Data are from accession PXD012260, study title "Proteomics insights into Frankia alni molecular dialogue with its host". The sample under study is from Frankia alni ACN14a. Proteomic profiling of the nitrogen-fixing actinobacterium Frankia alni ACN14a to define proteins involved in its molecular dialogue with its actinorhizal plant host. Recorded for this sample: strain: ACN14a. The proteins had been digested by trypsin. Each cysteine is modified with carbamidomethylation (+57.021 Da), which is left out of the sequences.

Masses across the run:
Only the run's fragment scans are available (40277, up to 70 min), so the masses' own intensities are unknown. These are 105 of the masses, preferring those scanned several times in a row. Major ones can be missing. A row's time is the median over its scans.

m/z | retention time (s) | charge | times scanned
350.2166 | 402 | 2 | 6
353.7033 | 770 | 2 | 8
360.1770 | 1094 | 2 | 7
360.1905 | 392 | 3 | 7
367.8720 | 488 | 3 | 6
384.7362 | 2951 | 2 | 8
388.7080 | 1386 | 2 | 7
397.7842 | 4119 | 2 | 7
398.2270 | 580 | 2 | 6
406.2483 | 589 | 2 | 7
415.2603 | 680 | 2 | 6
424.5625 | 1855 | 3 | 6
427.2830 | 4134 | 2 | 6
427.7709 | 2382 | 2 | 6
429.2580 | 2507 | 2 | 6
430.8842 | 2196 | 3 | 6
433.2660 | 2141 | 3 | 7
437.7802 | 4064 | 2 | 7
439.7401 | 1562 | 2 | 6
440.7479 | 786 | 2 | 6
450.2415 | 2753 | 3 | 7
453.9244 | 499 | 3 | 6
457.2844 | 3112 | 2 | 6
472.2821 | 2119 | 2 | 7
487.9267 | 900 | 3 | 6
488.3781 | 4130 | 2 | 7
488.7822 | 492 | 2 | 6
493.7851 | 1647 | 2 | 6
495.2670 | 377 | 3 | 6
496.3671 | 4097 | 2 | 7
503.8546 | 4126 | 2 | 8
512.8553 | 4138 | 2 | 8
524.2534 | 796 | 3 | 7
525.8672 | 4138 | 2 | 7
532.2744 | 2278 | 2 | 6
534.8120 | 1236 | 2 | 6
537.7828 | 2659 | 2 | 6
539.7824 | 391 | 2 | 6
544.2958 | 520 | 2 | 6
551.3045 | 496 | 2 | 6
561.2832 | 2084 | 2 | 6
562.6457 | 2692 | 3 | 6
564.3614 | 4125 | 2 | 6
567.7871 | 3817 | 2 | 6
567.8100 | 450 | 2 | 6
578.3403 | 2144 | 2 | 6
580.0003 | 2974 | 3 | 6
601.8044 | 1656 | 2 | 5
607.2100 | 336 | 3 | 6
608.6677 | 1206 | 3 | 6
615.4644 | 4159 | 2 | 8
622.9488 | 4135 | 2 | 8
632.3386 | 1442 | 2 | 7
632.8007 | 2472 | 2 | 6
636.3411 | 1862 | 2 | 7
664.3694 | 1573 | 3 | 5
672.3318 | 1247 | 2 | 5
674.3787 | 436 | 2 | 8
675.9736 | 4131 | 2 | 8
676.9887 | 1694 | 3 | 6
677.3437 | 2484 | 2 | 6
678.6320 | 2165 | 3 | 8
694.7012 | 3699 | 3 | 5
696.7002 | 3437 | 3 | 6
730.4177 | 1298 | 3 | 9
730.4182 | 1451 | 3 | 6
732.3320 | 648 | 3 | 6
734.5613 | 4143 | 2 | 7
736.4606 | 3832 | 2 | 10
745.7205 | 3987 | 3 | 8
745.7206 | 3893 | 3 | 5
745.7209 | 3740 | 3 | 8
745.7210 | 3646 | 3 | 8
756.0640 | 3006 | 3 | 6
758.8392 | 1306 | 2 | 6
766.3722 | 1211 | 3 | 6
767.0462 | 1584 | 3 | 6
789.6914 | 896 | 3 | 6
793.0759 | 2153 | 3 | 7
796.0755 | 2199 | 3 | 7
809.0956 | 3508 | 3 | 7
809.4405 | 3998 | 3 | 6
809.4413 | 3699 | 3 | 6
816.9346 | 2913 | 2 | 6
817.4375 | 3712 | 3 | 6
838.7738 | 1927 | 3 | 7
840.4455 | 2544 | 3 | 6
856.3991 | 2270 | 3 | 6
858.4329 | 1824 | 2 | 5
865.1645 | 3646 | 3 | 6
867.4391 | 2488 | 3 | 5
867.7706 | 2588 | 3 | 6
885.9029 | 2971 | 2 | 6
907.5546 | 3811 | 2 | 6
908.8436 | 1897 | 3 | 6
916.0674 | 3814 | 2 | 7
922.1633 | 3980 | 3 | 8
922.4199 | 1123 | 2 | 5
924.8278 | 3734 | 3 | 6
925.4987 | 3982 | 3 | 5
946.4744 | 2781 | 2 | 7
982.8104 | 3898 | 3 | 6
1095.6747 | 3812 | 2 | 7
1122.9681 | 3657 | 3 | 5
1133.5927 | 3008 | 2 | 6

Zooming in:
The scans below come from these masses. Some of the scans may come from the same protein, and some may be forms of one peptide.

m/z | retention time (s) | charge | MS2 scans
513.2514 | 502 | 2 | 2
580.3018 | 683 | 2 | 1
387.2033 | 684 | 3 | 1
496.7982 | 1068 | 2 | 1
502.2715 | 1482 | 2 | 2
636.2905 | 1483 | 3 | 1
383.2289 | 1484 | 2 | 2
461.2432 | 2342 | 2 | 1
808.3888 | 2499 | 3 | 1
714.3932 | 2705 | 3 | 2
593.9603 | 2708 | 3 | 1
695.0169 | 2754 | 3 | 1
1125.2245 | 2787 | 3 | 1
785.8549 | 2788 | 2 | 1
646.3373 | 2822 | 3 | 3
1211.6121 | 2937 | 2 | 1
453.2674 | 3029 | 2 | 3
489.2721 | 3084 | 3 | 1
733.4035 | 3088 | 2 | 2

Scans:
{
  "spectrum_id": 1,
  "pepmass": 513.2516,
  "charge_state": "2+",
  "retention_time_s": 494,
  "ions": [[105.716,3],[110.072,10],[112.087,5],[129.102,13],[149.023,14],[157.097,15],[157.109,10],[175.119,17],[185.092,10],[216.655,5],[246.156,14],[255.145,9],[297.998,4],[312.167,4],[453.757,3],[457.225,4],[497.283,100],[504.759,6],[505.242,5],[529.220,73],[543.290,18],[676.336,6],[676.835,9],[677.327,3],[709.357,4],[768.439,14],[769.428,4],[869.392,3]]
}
Assignment: RCPDPAGPR
How sure: 99%
Other candidates: none
From: Imidazole glycerol phosphate synthase subunit HisF (hisF, Q0RFX2)
Assigned peaks: imm. R-NH3 at 112.09; y1-H2O at 157.11; y1 at 175.12; y2-NH3 at 255.15; y3-NH3 at 312.17; y5 at 497.28; b4 at 529.22; y7 at 709.36; y8 at 869.39

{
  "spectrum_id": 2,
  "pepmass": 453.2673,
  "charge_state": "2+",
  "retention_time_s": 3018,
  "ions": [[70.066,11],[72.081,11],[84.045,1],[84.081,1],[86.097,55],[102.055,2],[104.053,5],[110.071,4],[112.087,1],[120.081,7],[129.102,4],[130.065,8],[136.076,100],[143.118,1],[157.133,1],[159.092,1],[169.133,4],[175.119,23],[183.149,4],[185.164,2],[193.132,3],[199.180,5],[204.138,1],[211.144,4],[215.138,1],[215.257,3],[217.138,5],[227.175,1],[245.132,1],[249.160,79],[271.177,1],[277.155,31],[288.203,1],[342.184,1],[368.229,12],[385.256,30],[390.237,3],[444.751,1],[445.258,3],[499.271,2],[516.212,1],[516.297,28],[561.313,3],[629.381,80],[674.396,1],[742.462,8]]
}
Assignment: YLLMPIR
How sure: 99%
Other candidates: none
From: Beta sliding clamp (dnaN, Q0RUQ2)
Assigned peaks: imm. P at 70.07; imm. L/I at 86.10; imm. M at 104.05; imm. R-NH3 at 112.09; imm. Y at 136.08; y1 at 175.12; int(PI-CO) at 183.15; int(LL-CO) at 199.18; int(PI) at 211.14; int(LM-CO) at 217.14; int(LL) at 227.18; int(LM) at 245.13; a2 at 249.16; y2-NH3 at 271.18; b2 at 277.16; y2 at 288.20; int(LMP) at 342.18; y3-NH3 at 368.23; y3 at 385.26; b3 at 390.24; precursor-NH3²⁺ at 444.75; y4-NH3 at 499.27; y4 at 516.30; y5 at 629.38; y6 at 742.46

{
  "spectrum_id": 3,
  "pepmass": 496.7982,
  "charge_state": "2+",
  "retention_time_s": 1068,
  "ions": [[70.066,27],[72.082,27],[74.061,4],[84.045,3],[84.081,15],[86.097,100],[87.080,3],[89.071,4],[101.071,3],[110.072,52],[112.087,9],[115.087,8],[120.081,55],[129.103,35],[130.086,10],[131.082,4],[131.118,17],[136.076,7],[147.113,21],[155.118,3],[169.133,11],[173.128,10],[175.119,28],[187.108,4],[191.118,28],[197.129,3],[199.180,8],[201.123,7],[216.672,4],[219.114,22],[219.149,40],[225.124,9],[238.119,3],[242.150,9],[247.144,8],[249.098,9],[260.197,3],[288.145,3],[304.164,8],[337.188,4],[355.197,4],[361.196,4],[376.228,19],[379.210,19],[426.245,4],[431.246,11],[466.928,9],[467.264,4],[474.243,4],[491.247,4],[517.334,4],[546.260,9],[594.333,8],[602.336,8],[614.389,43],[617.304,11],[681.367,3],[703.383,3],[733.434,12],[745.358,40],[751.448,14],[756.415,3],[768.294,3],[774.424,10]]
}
Assignment: IQHPASVLK
How sure: 99%
Other candidates: none
From: Radical SAM core domain-containing protein (FRAAL1435, Q0RQT0)
Assigned peaks: imm. P at 70.07; imm. V at 72.08; imm. Q-NH3 at 84.05; imm. K-NH3 at 84.08; imm. L/I at 86.10; imm. Q at 101.07; imm. H at 110.07; y1-H2O at 129.10; y1-NH3 at 130.09; y1 at 147.11; int(SV) at 187.11; b2-NH3 at 225.12; b2 at 242.15; y2 at 260.20; int(PASV) at 355.20; b3-H2O at 361.20; y7²⁺ at 376.23; b3 at 379.21; y8-H2O²⁺ at 431.25; y5 at 517.33; y6 at 614.39; b6-NH3 at 617.30; y7-H2O at 733.43; y7 at 751.45

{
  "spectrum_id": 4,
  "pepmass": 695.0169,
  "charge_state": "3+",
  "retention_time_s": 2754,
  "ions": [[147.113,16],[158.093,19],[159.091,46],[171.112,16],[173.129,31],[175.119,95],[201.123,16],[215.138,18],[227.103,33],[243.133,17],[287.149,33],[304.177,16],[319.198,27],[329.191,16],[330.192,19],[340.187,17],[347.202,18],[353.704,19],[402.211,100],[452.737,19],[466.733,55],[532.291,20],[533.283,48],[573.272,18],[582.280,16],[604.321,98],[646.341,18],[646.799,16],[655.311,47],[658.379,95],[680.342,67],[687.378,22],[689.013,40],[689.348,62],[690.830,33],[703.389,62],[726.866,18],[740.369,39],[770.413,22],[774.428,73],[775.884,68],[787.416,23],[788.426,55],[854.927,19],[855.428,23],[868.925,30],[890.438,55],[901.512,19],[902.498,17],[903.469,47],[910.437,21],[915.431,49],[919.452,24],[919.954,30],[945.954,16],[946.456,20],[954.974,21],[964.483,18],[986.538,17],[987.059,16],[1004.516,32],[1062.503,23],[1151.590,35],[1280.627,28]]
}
Assignment: FRVERDEFTEAVAWTAR
How sure: 99%
Other candidates: none
From: Beta sliding clamp (dnaN, Q0RUQ2)
Assigned peaks: y1-NH3 at 158.09; imm. W at 159.09; int(AV) at 171.11; y1 at 175.12; b2-NH3 at 287.15; b2 at 304.18; y3-H2O at 329.19; y3 at 347.20; b6²⁺ at 402.21; b7²⁺ at 466.73; b4 at 532.29; y4 at 533.28; b9-NH3²⁺ at 582.28; y5 at 604.32; b10-NH3²⁺ at 646.80; b10²⁺ at 655.31; precursor-H2O³⁺ at 689.01; precursor-NH3³⁺ at 689.35; b11²⁺ at 690.83; y6 at 703.39; b12²⁺ at 740.37; y7 at 774.43; b13²⁺ at 775.88; b14²⁺ at 868.93; y15²⁺ at 890.44; y8 at 903.47; b15-H2O²⁺ at 910.44; b7-NH3 at 915.43; b15²⁺ at 919.45; b15²⁺+i at 919.95; b16-H2O²⁺ at 945.95; b16-NH3²⁺ at 946.46; b16²⁺ at 954.97; y9 at 1004.52; b8-NH3 at 1062.50; y10 at 1151.59; y11 at 1280.63

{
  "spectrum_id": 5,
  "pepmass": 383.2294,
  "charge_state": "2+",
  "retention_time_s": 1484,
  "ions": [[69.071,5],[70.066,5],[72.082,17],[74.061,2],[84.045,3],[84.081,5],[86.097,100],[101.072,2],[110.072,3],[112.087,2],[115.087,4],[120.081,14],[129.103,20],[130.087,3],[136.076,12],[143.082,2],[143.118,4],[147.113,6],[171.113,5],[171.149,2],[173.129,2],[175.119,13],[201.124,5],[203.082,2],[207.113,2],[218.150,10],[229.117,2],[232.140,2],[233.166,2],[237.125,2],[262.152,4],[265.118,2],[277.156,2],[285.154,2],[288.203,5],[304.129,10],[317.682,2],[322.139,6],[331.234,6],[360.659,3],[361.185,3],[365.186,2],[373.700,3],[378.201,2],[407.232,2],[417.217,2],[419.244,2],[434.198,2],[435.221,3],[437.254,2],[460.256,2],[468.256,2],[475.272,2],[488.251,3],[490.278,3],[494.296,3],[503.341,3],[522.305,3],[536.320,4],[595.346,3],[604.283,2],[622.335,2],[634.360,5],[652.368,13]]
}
Assignment: IGTYLAK
How sure: 99%
Other candidates: none
From: Radical SAM core domain-containing protein (FRAAL1435, Q0RQT0)
Assigned peaks: imm. T at 74.06; imm. K-NH3 at 84.08; imm. L/I at 86.10; y1-H2O at 129.10; y1-NH3 at 130.09; imm. Y at 136.08; a2 at 143.12; y1 at 147.11; b2 at 171.11; y2-NH3 at 201.12; y2 at 218.15; int(TY-CO) at 237.13; int(TY) at 265.12; int(YL) at 277.16; int(GTY-H2O) at 304.13; y6-H2O²⁺ at 317.68; int(GTY) at 322.14; y3 at 331.23; int(TYL) at 378.20; a4 at 407.23; b4-H2O at 417.22; b4 at 435.22; y4 at 494.30; y5 at 595.35; y6-H2O at 634.36; y6 at 652.37

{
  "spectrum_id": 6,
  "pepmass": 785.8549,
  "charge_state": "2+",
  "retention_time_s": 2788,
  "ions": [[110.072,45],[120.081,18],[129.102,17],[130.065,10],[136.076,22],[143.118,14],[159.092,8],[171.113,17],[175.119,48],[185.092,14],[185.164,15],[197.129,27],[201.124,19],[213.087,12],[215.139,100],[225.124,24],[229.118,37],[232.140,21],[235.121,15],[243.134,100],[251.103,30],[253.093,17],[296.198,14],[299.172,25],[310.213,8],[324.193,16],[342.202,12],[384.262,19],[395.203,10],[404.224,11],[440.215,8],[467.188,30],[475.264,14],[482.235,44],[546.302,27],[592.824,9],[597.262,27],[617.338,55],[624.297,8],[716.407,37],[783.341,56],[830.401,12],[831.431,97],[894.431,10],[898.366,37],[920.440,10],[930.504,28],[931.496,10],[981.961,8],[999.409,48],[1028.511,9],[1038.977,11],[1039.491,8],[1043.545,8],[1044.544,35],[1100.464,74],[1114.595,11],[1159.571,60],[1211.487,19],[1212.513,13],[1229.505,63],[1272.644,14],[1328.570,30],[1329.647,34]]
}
Assignment: ELVETTDWDSYGR
How sure: 99%
Other candidates: none
From: Radical SAM core domain-containing protein (FRAAL1435, Q0RQT0)
Assigned peaks: imm. Y at 136.08; imm. W at 159.09; y1 at 175.12; int(VE-CO) at 201.12; a2 at 215.14; b2-H2O at 225.12; int(VE) at 229.12; y2 at 232.14; b2 at 243.13; int(SY) at 251.10; b3-H2O at 324.19; b3 at 342.20; y3 at 395.20; y4 at 482.24; y5 at 597.26; y6 at 783.34; y7 at 898.37; y8 at 999.41; y9 at 1100.46; y10-H2O at 1211.49; y10 at 1229.51; y11 at 1328.57
Probably co-isolated: AGIGLDNVDVAAATQR/2 at m/z 785.91, with b4 at 299.17; y3 at 404.22; y4 at 475.26; y5 at 546.30; y6 at 617.34; y7 at 716.41; y8 at 831.43; y9 at 930.50; y10 at 1044.54; y11 at 1159.57; y12 at 1272.64

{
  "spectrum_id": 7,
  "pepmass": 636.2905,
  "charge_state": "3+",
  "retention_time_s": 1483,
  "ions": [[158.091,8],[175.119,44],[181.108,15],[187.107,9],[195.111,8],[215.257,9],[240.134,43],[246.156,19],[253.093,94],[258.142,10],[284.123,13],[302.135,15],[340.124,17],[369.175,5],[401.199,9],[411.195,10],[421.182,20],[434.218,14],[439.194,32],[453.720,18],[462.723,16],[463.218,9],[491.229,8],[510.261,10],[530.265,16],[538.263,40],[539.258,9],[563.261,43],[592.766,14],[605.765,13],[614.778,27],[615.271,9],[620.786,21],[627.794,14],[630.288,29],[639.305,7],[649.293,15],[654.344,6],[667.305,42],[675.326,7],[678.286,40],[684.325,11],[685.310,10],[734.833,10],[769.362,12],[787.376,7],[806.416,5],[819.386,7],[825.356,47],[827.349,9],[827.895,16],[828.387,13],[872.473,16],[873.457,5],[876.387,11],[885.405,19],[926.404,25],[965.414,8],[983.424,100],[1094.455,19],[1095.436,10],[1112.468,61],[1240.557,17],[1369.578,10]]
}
Assignment: HDSVVEKEGTFDECVR
How sure: 99%
Other candidates: none
From: Radical SAM core domain-containing protein (FRAAL1435, Q0RQT0)
Assigned peaks: y1-NH3 at 158.09; y1 at 175.12; int(SV) at 187.11; int(EK-H2O) at 240.13; b2 at 253.09; int(EK) at 258.14; int(DSV-H2O) at 284.12; int(DSV) at 302.14; b3 at 340.12; b4-H2O at 421.18; y3 at 434.22; b4 at 439.19; b8-H2O²⁺ at 453.72; b8²⁺ at 462.72; b5 at 538.26; y4 at 563.26; y10²⁺ at 620.79; precursor-H2O³⁺ at 630.29; a6 at 639.31; b6-H2O at 649.29; b6 at 667.31; y5 at 678.29; y11²⁺ at 685.31; y12²⁺ at 734.83; y6 at 825.36; y14²⁺ at 827.90; y15²⁺ at 885.41; y7 at 926.40; y8-H2O at 965.41; y8 at 983.42; y9-H2O at 1094.46; y9-NH3 at 1095.44; y9 at 1112.47; y10 at 1240.56

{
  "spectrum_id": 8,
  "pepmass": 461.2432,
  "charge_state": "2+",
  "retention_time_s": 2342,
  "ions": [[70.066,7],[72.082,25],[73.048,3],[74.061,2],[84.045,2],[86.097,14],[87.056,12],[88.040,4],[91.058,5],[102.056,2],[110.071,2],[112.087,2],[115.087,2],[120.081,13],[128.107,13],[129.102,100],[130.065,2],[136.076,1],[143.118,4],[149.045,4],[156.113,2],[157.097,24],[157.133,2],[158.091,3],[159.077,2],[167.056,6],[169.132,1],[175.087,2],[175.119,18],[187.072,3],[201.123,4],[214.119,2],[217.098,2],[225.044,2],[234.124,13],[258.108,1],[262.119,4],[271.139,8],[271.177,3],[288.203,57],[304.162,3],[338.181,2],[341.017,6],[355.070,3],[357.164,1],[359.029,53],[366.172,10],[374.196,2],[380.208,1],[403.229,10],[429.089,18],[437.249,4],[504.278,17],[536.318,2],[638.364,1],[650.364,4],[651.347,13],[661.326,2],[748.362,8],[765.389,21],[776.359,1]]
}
Assignment: GVNFTDLR
How sure: 99%
Other candidates: none
From: Imidazole glycerol phosphate synthase subunit HisF (hisF, Q0RFX2)
Assigned peaks: imm. V at 72.08; imm. T at 74.06; imm. L/I at 86.10; imm. N at 87.06; imm. D at 88.04; imm. R-NH3 at 112.09; imm. F at 120.08; a2 at 129.10; b2 at 157.10; y1-NH3 at 158.09; y1 at 175.12; int(VN) at 214.12; int(NF-CO) at 234.12; int(NF) at 262.12; b3 at 271.14; y2-NH3 at 271.18; y2 at 288.20; y6-H2O²⁺ at 374.20; y3 at 403.23; y4 at 504.28; y5 at 651.35; y6-NH3 at 748.36; y6 at 765.39

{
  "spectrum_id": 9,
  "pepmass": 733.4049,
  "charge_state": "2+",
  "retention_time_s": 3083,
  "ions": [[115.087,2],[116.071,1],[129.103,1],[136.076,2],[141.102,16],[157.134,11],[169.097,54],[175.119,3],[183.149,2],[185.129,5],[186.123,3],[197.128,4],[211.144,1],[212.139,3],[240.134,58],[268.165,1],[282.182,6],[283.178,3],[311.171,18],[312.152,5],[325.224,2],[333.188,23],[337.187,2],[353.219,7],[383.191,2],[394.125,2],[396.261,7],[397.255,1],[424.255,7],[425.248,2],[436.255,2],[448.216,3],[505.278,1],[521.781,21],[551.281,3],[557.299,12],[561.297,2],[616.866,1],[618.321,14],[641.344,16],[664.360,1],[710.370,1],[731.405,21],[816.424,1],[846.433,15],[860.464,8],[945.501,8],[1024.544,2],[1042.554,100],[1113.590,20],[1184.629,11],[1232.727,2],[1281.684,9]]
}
Assignment: ALPAAPVDLGIDGTR
How sure: 99%
Other candidates: none
From: Beta sliding clamp (dnaN, Q0RUQ2)
Assigned peaks: int(PA-CO) at 141.10; a2 at 157.13; int(PA) at 169.10; y1 at 175.12; int(LP-CO) at 183.15; b2 at 185.13; int(PV) at 197.13; int(LP) at 211.14; int(PAA) at 240.13; int(APV) at 268.17; b3 at 282.18; a4 at 325.22; y3 at 333.19; int(PAAP) at 337.19; b4 at 353.22; int(APVD) at 383.19; a5 at 396.26; b5 at 424.26; int(PAAPV) at 436.26; y4 at 448.22; y10²⁺ at 521.78; int(PAAPVD) at 551.28; y11²⁺ at 557.30; y5 at 561.30; y6 at 618.32; y13²⁺ at 641.34; y7 at 731.41; y8 at 846.43; y9 at 945.50; y10-H2O at 1024.54; y10 at 1042.55; y11 at 1113.59; y12 at 1184.63; y13 at 1281.68

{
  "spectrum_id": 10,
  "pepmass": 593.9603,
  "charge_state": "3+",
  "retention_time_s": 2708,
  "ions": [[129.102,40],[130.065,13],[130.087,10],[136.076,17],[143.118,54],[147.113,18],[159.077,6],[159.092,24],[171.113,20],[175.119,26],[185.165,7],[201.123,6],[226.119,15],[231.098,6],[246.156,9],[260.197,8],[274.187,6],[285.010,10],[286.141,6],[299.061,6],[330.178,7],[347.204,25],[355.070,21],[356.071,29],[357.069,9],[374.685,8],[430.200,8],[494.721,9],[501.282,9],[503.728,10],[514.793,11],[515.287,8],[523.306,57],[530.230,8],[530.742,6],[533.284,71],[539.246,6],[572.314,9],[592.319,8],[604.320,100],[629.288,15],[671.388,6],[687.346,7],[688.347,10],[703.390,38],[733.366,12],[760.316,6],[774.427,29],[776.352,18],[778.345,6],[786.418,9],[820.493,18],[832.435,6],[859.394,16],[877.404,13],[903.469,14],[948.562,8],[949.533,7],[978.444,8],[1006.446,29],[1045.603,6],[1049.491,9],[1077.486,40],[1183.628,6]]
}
Against scan 4, this peptide measures about 303.17 Da lighter. The peaks in common include scan 4's y1, y3, y4, y5, y6, y7 and y8. Moved by the same mass, divided by the ion's charge: that scan's b10²⁺ to 503.73 (b8²⁺ here), b11²⁺ to 539.25 (b9²⁺ here).
Assignment: VERDEFTEAVAWTAR
How sure: 99%
Other candidates: none
From: Beta sliding clamp (dnaN, Q0RUQ2)
Assigned peaks: int(AV-CO) at 143.12; imm. W at 159.09; int(AV) at 171.11; y1 at 175.12; a2 at 201.12; int(TE) at 231.10; y2 at 246.16; y3-NH3 at 330.18; y3 at 347.20; b7-H2O²⁺ at 430.20; b8-H2O²⁺ at 494.72; b8²⁺ at 503.73; y4 at 533.28; b9²⁺ at 539.25; y5 at 604.32; b5 at 629.29; y6 at 703.39; y7 at 774.43; b6 at 776.35; b7-H2O at 859.39; b7 at 877.40; y8 at 903.47; b8 at 1006.45; a9 at 1049.49; b9 at 1077.49

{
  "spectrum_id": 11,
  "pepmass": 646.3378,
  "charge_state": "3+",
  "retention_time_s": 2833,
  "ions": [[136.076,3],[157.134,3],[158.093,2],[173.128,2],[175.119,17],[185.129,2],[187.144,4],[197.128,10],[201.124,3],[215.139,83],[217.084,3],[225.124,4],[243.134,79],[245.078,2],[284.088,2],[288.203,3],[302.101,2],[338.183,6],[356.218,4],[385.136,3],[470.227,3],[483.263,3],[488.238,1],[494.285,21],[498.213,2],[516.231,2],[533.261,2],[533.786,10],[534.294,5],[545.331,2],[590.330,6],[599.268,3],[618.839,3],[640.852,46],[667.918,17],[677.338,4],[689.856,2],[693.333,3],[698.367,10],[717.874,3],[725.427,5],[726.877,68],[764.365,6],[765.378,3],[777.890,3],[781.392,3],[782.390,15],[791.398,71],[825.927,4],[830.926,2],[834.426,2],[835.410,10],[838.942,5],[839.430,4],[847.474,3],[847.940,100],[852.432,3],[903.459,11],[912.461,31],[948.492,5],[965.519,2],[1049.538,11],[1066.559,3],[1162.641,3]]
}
Assignment: IEIEGDTLTLAATDRYR
How sure: 99%
Other candidates: none
From: Beta sliding clamp (dnaN, Q0RUQ2)
Assigned peaks: imm. Y at 136.08; int(LA-CO) at 157.13; y1-NH3 at 158.09; y1 at 175.12; int(LA) at 185.13; a2 at 215.14; int(DT) at 217.08; b2-H2O at 225.12; b2 at 243.13; int(EGD-H2O) at 284.09; int(EGD) at 302.10; y2 at 338.18; b3 at 356.22; y8²⁺ at 483.26; y3 at 494.29; y9²⁺ at 533.79; y10²⁺ at 590.33; y11²⁺ at 640.85; y12-NH3²⁺ at 689.86; y5-NH3 at 693.33; y12²⁺ at 698.37; y13-H2O²⁺ at 717.87; y13²⁺ at 726.88; y6-NH3 at 764.37; y6 at 781.39; y14-H2O²⁺ at 782.39; y14²⁺ at 791.40; y7-H2O at 834.43; y7-NH3 at 835.41; y15-H2O²⁺ at 838.94; y15-NH3²⁺ at 839.43; y15²⁺ at 847.94; y7 at 852.43; y16-H2O²⁺ at 903.46; y16²⁺ at 912.46; y8-NH3 at 948.49; y8 at 965.52; y9-NH3 at 1049.54; y9 at 1066.56

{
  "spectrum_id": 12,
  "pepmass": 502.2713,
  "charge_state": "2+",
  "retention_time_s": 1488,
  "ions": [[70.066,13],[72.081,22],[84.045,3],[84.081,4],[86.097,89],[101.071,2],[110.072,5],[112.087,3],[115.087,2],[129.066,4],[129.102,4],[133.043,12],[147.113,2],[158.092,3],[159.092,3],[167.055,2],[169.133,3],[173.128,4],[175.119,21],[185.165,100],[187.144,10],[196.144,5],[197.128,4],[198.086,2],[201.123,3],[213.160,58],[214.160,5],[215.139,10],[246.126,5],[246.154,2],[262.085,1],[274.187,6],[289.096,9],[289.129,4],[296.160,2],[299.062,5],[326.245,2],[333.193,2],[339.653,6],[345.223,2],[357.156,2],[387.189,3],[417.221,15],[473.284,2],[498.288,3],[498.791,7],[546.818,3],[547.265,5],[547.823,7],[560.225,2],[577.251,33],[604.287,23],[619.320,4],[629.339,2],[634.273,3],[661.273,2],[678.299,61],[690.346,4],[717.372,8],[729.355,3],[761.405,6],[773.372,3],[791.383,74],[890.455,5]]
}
Assignment: LVITCGNAR
How sure: 99%
Other candidates: none
From: Beta sliding clamp (dnaN, Q0RUQ2)
Assigned peaks: imm. V at 72.08; imm. L/I at 86.10; imm. R-NH3 at 112.09; imm. C(cam) at 133.04; y1-NH3 at 158.09; y1 at 175.12; a2 at 185.17; int(IT-CO) at 187.14; int(IT-H2O) at 197.13; b2 at 213.16; int(IT) at 215.14; y2 at 246.15; int(TC) at 262.09; y5²⁺ at 289.13; b3 at 326.25; y6²⁺ at 339.65; y7-H2O²⁺ at 387.19; y4 at 417.22; y5-NH3 at 560.23; y5 at 577.25; y6-NH3 at 661.27; y6 at 678.30; y7-H2O at 773.37; y7 at 791.38; y8 at 890.46

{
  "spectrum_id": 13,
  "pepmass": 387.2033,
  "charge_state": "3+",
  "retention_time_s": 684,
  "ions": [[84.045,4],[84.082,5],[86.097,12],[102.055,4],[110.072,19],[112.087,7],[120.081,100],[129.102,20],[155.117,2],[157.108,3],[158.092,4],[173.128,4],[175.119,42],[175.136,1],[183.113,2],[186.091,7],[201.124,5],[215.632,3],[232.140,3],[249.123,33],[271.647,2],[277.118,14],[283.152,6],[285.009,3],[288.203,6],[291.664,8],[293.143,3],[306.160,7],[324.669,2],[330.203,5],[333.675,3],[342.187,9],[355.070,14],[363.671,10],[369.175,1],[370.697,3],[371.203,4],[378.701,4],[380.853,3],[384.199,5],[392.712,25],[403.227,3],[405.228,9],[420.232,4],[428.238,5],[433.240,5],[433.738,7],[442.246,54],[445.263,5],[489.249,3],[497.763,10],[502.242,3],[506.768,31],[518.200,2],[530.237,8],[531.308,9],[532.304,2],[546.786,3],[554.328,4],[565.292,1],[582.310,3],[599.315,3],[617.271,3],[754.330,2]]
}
Assignment: FEVTTHGGRR
How sure: 99%
Other candidates: none
From: Imidazole glycerol phosphate synthase subunit HisF (hisF, Q0RFX2)
Assigned peaks: imm. E-H2O at 84.05; imm. E at 102.06; imm. H at 110.07; imm. R-NH3 at 112.09; imm. F at 120.08; y1-H2O at 157.11; y1-NH3 at 158.09; int(VT-CO) at 173.13; y1 at 175.12; int(VT-H2O) at 183.11; int(VT) at 201.12; a2 at 249.12; b2 at 277.12; y5-NH3²⁺ at 283.15; y5²⁺ at 291.66; y6-NH3²⁺ at 333.68; y6²⁺ at 342.19; y7-NH3²⁺ at 384.20; y7²⁺ at 392.71; y4-NH3 at 428.24; y8-H2O²⁺ at 433.24; y8-NH3²⁺ at 433.74; y8²⁺ at 442.25; y4 at 445.26; y9-H2O²⁺ at 497.76; y9²⁺ at 506.77; y5-NH3 at 565.29

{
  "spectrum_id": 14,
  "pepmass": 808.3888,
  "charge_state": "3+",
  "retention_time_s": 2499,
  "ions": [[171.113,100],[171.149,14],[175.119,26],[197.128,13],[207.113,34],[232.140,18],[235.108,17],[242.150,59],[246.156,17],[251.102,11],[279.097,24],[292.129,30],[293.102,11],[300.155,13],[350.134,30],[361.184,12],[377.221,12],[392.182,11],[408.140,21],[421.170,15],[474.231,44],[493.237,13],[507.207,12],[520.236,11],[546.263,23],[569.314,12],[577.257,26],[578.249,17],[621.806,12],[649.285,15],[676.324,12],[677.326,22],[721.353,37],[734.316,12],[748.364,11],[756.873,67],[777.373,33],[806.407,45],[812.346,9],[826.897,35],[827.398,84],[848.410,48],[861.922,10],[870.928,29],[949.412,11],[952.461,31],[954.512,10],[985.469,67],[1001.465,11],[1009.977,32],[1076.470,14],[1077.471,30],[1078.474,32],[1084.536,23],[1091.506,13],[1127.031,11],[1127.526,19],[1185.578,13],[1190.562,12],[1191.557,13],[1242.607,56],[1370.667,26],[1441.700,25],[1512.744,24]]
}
Assignment: VAAYDYEVAAQGTVHATVSEEGR
How sure: 99%
Other candidates: none
From: Beta sliding clamp (dnaN, Q0RUQ2)
Assigned peaks: b2 at 171.11; y1 at 175.12; int(AY-CO) at 207.11; y2 at 232.14; int(AY) at 235.11; b3 at 242.15; int(YD-CO) at 251.10; int(YD) at 279.10; int(EVA) at 300.16; int(AYD) at 350.13; y3 at 361.18; int(YEV) at 392.18; int(DYE) at 408.14; int(AAYD) at 421.17; y9²⁺ at 493.24; int(DYEV) at 507.21; b5 at 520.24; y5 at 577.26; y12²⁺ at 621.81; y6 at 676.32; y13-NH3²⁺ at 677.33; y14²⁺ at 721.35; y15-NH3²⁺ at 748.36; y15²⁺ at 756.87; y7 at 777.37; y16²⁺ at 806.41; b7 at 812.35; y8 at 848.41; y17-H2O²⁺ at 861.92; y17²⁺ at 870.93; y18²⁺ at 952.46; y9 at 985.47; y19-NH3²⁺ at 1001.47; y19²⁺ at 1009.98; y10 at 1084.54; y20²⁺ at 1091.51; y21²⁺ at 1127.03; y21²⁺+i at 1127.53; y11 at 1185.58; y12 at 1242.61; y13 at 1370.67; y14 at 1441.70; y15 at 1512.74

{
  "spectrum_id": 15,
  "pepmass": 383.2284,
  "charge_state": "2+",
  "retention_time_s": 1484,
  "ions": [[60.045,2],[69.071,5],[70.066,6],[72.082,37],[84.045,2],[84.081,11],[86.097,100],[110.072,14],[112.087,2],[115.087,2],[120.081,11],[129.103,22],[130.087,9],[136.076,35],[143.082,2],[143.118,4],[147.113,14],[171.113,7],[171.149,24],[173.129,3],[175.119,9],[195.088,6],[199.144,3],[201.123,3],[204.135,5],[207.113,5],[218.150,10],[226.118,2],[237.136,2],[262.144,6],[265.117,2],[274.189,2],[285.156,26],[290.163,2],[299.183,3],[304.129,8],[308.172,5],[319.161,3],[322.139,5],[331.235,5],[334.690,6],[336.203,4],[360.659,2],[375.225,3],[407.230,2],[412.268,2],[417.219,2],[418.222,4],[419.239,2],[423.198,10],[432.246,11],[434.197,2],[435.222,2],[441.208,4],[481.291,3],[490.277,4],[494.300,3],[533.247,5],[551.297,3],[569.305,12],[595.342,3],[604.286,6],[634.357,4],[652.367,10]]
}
Same precursor as scan 5 and at about the same time. Shared peaks include scan 5's b2, b4, y1, y2, y3, y4, y5 and y6.
Assignment: IGTYLAK
How sure: 99%
Other candidates: none
From: Radical SAM core domain-containing protein (FRAAL1435, Q0RQT0)
Assigned peaks: imm. K-NH3 at 84.08; imm. L/I at 86.10; y1-H2O at 129.10; y1-NH3 at 130.09; imm. Y at 136.08; a2 at 143.12; y1 at 147.11; b2 at 171.11; y2-NH3 at 201.12; y2 at 218.15; int(GTY-H2O) at 304.13; int(GTY) at 322.14; y3 at 331.24; a4 at 407.23; b4-H2O at 417.22; b4 at 435.22; y4 at 494.30; y5 at 595.34; y6-H2O at 634.36; y6 at 652.37

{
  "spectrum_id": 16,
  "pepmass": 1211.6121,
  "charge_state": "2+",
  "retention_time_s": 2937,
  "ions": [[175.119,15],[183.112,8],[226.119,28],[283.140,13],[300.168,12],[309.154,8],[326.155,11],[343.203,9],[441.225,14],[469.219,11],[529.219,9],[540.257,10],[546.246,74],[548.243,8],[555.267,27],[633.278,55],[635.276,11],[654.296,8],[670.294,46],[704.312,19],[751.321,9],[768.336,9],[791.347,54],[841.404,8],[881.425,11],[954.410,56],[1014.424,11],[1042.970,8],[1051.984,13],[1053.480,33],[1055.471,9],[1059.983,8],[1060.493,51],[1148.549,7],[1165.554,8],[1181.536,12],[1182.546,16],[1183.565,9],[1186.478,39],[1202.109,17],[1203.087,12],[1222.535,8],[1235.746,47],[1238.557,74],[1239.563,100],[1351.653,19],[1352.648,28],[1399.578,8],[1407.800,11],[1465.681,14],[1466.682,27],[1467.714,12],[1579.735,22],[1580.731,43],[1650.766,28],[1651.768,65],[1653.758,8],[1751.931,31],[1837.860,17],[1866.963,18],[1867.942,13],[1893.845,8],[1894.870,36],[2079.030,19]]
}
Assignment: WRPDDSAGEGDAAAPVTVALVPAR isolated at M+1
How sure: 90%
Other candidates: none
From: Beta sliding clamp (dnaN, Q0RUQ2)
Assigned peaks: y1 at 175.12; b2-NH3 at 326.16; b4 at 555.27; b5 at 670.29; b9 at 1014.42; b11 at 1186.48; precursor-H2O²⁺ at 1202.11; y13 at 1235.75; b14 at 1399.58; y15 at 1407.80; y19 at 1751.93; y20 at 1866.96; b21 at 2079.03

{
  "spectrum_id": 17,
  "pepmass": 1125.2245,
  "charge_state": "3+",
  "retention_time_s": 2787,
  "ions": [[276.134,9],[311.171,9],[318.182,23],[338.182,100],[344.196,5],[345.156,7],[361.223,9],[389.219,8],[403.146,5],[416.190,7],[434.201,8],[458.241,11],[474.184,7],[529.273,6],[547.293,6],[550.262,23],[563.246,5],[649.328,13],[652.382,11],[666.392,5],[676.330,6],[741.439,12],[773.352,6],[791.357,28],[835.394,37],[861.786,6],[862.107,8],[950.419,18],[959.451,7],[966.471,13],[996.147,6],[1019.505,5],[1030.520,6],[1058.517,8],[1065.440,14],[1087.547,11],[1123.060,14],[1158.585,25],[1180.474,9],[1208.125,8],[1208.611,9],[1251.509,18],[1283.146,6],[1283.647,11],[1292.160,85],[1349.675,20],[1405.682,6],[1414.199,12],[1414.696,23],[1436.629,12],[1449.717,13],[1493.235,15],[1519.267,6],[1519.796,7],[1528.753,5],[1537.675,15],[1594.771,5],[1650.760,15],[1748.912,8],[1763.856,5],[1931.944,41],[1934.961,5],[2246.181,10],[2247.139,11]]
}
Assignment: IGFASAEDPAVAANKPAILTGKADDDGEVPDYR
How sure: 99%
Other candidates: none
From: Beta sliding clamp (dnaN, Q0RUQ2)
Assigned peaks: int(GFA) at 276.13; b3 at 318.18; y2 at 338.18; a4 at 361.22; b4 at 389.22; int(SAED) at 403.15; b5-H2O at 458.24; b6-H2O at 529.27; b6 at 547.29; y4 at 550.26; y5 at 649.33; b7 at 676.33; b8-H2O at 773.35; b8 at 791.36; y7 at 835.39; y8 at 950.42; b10 at 959.45; y18²⁺ at 966.47; y30³⁺ at 1019.51; y19²⁺ at 1030.52; b11 at 1058.52; y9 at 1065.44; y20²⁺ at 1087.55; y21²⁺ at 1123.06; y22²⁺ at 1158.59; y10 at 1180.47; y23²⁺ at 1208.13; y11 at 1251.51; y25-H2O²⁺ at 1283.15; y25-NH3²⁺ at 1283.65; y25²⁺ at 1292.16; y26²⁺ at 1349.68; y27-NH3²⁺ at 1405.68; y27²⁺ at 1414.20; y27²⁺+i at 1414.70; y13 at 1436.63; y28²⁺ at 1449.72; y29²⁺ at 1493.24; y30²⁺ at 1528.75; y14 at 1537.68; y15 at 1650.76; y16 at 1763.86; y18 at 1931.94

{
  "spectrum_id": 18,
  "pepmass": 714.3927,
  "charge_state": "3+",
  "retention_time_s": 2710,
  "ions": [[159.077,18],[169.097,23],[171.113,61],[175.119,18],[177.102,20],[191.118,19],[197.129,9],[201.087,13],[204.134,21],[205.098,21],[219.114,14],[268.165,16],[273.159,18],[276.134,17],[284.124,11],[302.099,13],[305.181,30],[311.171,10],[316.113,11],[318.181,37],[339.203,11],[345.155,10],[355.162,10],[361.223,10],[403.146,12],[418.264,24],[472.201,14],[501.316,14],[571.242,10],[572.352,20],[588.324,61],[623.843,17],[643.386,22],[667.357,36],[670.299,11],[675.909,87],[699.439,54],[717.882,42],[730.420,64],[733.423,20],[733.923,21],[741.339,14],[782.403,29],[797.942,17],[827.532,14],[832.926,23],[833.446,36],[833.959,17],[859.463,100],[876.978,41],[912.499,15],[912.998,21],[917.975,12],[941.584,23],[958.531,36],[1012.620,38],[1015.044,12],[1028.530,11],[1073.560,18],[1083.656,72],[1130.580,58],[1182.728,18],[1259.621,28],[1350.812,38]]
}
Compared with scan 17, the neutral mass is about 1232.50 Da lighter. The peaks in common include that scan's b3. Shifted by that mass, divided by the ion's charge: that scan's y13 to 204.13 (y2 here), y14 to 305.18 (y3 here), y15 to 418.26 (y4 here), y18 to 699.44 (y7 here), y25²⁺ to 675.91 (y14²⁺ here).
Assignment: IGFASAEDPAVAANKPAILTGK
How sure: 99%
Other candidates: none
From: Beta sliding clamp (dnaN, Q0RUQ2)
Assigned peaks: b2 at 171.11; y2 at 204.13; int(PAV) at 268.17; int(GFA) at 276.13; int(DPA) at 284.12; y3 at 305.18; int(AED) at 316.11; b3 at 318.18; int(PAVA) at 339.20; int(SAED) at 403.15; y4 at 418.26; y14²⁺ at 675.91; y7 at 699.44; y15²⁺ at 733.42; y15²⁺+i at 733.92; y16²⁺ at 797.94; y8 at 827.53; y18²⁺ at 876.98; y19²⁺ at 912.50; y19²⁺+i at 913.00; y9 at 941.58; y10 at 1012.62; y11 at 1083.66; y12 at 1182.73; y14 at 1350.81

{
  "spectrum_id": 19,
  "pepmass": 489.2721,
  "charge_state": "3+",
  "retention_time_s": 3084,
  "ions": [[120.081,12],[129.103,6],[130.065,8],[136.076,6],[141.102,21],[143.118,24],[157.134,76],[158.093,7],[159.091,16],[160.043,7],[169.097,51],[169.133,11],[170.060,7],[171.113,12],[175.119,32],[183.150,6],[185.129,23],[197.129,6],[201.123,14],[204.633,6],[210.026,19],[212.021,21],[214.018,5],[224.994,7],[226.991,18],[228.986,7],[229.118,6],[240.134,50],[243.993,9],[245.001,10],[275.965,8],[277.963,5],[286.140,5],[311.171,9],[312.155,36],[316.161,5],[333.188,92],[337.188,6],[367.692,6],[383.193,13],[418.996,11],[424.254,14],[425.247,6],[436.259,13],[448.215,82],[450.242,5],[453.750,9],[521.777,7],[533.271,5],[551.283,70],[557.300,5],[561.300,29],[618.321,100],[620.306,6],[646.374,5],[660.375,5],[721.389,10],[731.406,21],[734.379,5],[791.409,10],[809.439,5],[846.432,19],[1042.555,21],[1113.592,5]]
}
The same neutral mass as scan 9, in a different charge state and at about the same time. Shared peaks include scan 9's y5, y6, y7, y8, y10, y10²⁺, y11 and y11²⁺.
Assignment: ALPAAPVDLGIDGTR
How sure: 99%
Other candidates: none
From: Beta sliding clamp (dnaN, Q0RUQ2)
Assigned peaks: int(PA-CO) at 141.10; int(LG-CO) at 143.12; a2 at 157.13; y1-NH3 at 158.09; int(PA) at 169.10; int(PV-CO) at 169.13; int(LG) at 171.11; y1 at 175.12; b2 at 185.13; int(PV) at 197.13; int(DL-CO) at 201.12; int(DL) at 229.12; int(PAA) at 240.13; int(DLG) at 286.14; int(PVD) at 312.16; y3-NH3 at 316.16; y3 at 333.19; int(PAAP) at 337.19; int(APVD) at 383.19; b5 at 424.25; int(PAAPV) at 436.26; y4 at 448.22; y10²⁺ at 521.78; int(PAAPVD) at 551.28; y11²⁺ at 557.30; y5 at 561.30; y6 at 618.32; y7 at 731.41; y8 at 846.43; y10 at 1042.56; y11 at 1113.59

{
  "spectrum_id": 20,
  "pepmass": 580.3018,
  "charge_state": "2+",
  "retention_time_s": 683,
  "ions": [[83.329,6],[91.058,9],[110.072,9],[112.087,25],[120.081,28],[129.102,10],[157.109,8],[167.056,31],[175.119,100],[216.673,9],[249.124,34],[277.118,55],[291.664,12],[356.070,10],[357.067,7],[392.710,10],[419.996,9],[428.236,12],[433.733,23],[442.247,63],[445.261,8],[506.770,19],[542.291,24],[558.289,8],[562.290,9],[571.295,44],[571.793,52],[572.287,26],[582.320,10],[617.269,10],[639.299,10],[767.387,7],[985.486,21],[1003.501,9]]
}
Same neutral mass as scan 13, in a different charge state and at about the same time. Shared peaks include that scan's b2, y1, y4, y5²⁺, y7²⁺, y8²⁺ and y9²⁺.
Assignment: FEVTTHGGRR
How sure: 99%
Other candidates: none
From: Imidazole glycerol phosphate synthase subunit HisF (hisF, Q0RFX2)
Assigned peaks: imm. H at 110.07; imm. R-NH3 at 112.09; imm. F at 120.08; y1-H2O at 157.11; y1 at 175.12; a2 at 249.12; b2 at 277.12; y5²⁺ at 291.66; y7²⁺ at 392.71; y4-NH3 at 428.24; y8-NH3²⁺ at 433.73; y8²⁺ at 442.25; y4 at 445.26; y9²⁺ at 506.77; precursor-H2O²⁺ at 571.30; precursor-NH3²⁺ at 571.79; y5 at 582.32; y7-NH3 at 767.39; b9 at 985.49

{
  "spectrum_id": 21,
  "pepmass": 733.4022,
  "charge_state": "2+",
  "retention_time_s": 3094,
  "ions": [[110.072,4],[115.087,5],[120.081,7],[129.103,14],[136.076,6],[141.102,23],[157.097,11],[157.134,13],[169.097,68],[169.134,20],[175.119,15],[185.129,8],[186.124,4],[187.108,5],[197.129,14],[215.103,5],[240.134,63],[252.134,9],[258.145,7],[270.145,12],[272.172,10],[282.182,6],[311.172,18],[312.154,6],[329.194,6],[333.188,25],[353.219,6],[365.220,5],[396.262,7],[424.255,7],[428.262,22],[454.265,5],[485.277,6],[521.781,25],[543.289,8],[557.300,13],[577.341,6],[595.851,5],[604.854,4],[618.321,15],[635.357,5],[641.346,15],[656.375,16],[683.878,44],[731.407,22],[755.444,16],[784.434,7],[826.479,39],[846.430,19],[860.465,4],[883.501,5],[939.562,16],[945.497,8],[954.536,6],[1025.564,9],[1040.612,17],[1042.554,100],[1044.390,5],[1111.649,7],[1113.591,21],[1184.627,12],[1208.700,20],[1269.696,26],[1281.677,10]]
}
Same neutral mass as scan 19, at another charge and at about the same time. Recurring here: that scan's y3, y6, y7, y8, y10, y10²⁺, y11 and y11²⁺.
Assignment: ALPAAPVDLGIDGTR
How sure: 99%
Other candidates: none
From: Beta sliding clamp (dnaN, Q0RUQ2)
Assigned peaks: a2 at 157.13; y1 at 175.12; b2 at 185.13; int(PAA) at 240.13; b3 at 282.18; int(PVD) at 312.15; y3 at 333.19; b4 at 353.22; a5 at 396.26; b5 at 424.26; y10²⁺ at 521.78; y5-H2O at 543.29; y11²⁺ at 557.30; y6 at 618.32; y13²⁺ at 641.35; y7 at 731.41; y8 at 846.43; y9 at 945.50; y10 at 1042.55; y11 at 1113.59; y12 at 1184.63; y13 at 1281.68
Probably co-isolated: GVTPATIAVIDGVPR/2 at m/z 733.42, with b2 at 157.10; b3 at 258.15; y2 at 272.17; y4 at 428.26; y6 at 656.38; y7 at 755.44; y8 at 826.48; y9 at 939.56; y10 at 1040.61; y11 at 1111.65; y12 at 1208.70

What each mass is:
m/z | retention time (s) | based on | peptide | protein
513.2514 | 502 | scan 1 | RCPDPAGPR | hisF
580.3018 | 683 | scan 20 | FEVTTHGGRR | hisF
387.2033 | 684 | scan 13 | FEVTTHGGRR | hisF
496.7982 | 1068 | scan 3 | IQHPASVLK | Radical SAM core domain-containing protein (Q0RQT0)
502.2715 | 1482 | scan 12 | LVITCGNAR | dnaN
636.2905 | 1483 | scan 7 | HDSVVEKEGTFDECVR | Radical SAM core domain-containing protein (Q0RQT0)
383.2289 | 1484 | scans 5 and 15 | IGTYLAK | Radical SAM core domain-containing protein (Q0RQT0)
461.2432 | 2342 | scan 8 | GVNFTDLR | hisF
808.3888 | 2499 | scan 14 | VAAYDYEVAAQGTVHATVSEEGR | dnaN
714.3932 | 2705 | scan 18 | IGFASAEDPAVAANKPAILTGK | dnaN
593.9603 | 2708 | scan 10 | VERDEFTEAVAWTAR | dnaN
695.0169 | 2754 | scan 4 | FRVERDEFTEAVAWTAR | dnaN
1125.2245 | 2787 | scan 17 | IGFASAEDPAVAANKPAILTGKADDDGEVPDYR | dnaN
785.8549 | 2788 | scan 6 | ELVETTDWDSYGR | Radical SAM core domain-containing protein (Q0RQT0)
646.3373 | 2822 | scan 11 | IEIEGDTLTLAATDRYR | dnaN
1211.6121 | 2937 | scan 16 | WRPDDSAGEGDAAAPVTVALVPAR isolated at M+1 | dnaN
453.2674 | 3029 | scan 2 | YLLMPIR | dnaN
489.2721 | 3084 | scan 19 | ALPAAPVDLGIDGTR | dnaN
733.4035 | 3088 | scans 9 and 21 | ALPAAPVDLGIDGTR | dnaN

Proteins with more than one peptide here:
- Scans 1, 8, 13 and 20: 3 peptides of Imidazole glycerol phosphate synthase subunit HisF (hisF, Q0RFX2). These scans cover residues 15-22 and 128-146 of its 248 residues.
- Scans 2, 4, 9, 10, 11, 12, 14, 16, 17, 18, 19 and 21: 10 peptides of Beta sliding clamp (dnaN, Q0RUQ2). These scans cover residues 24-40, 67-89, 103-126, 180-196, 204-227 and 371-410 of its 413 residues.
- Scans 3, 5, 6, 7 and 15: 4 peptides of Radical SAM core domain-containing protein (FRAAL1435, Q0RQT0). These scans cover residues 11-17, 48-56, 138-153 and 285-297 of its 334 residues.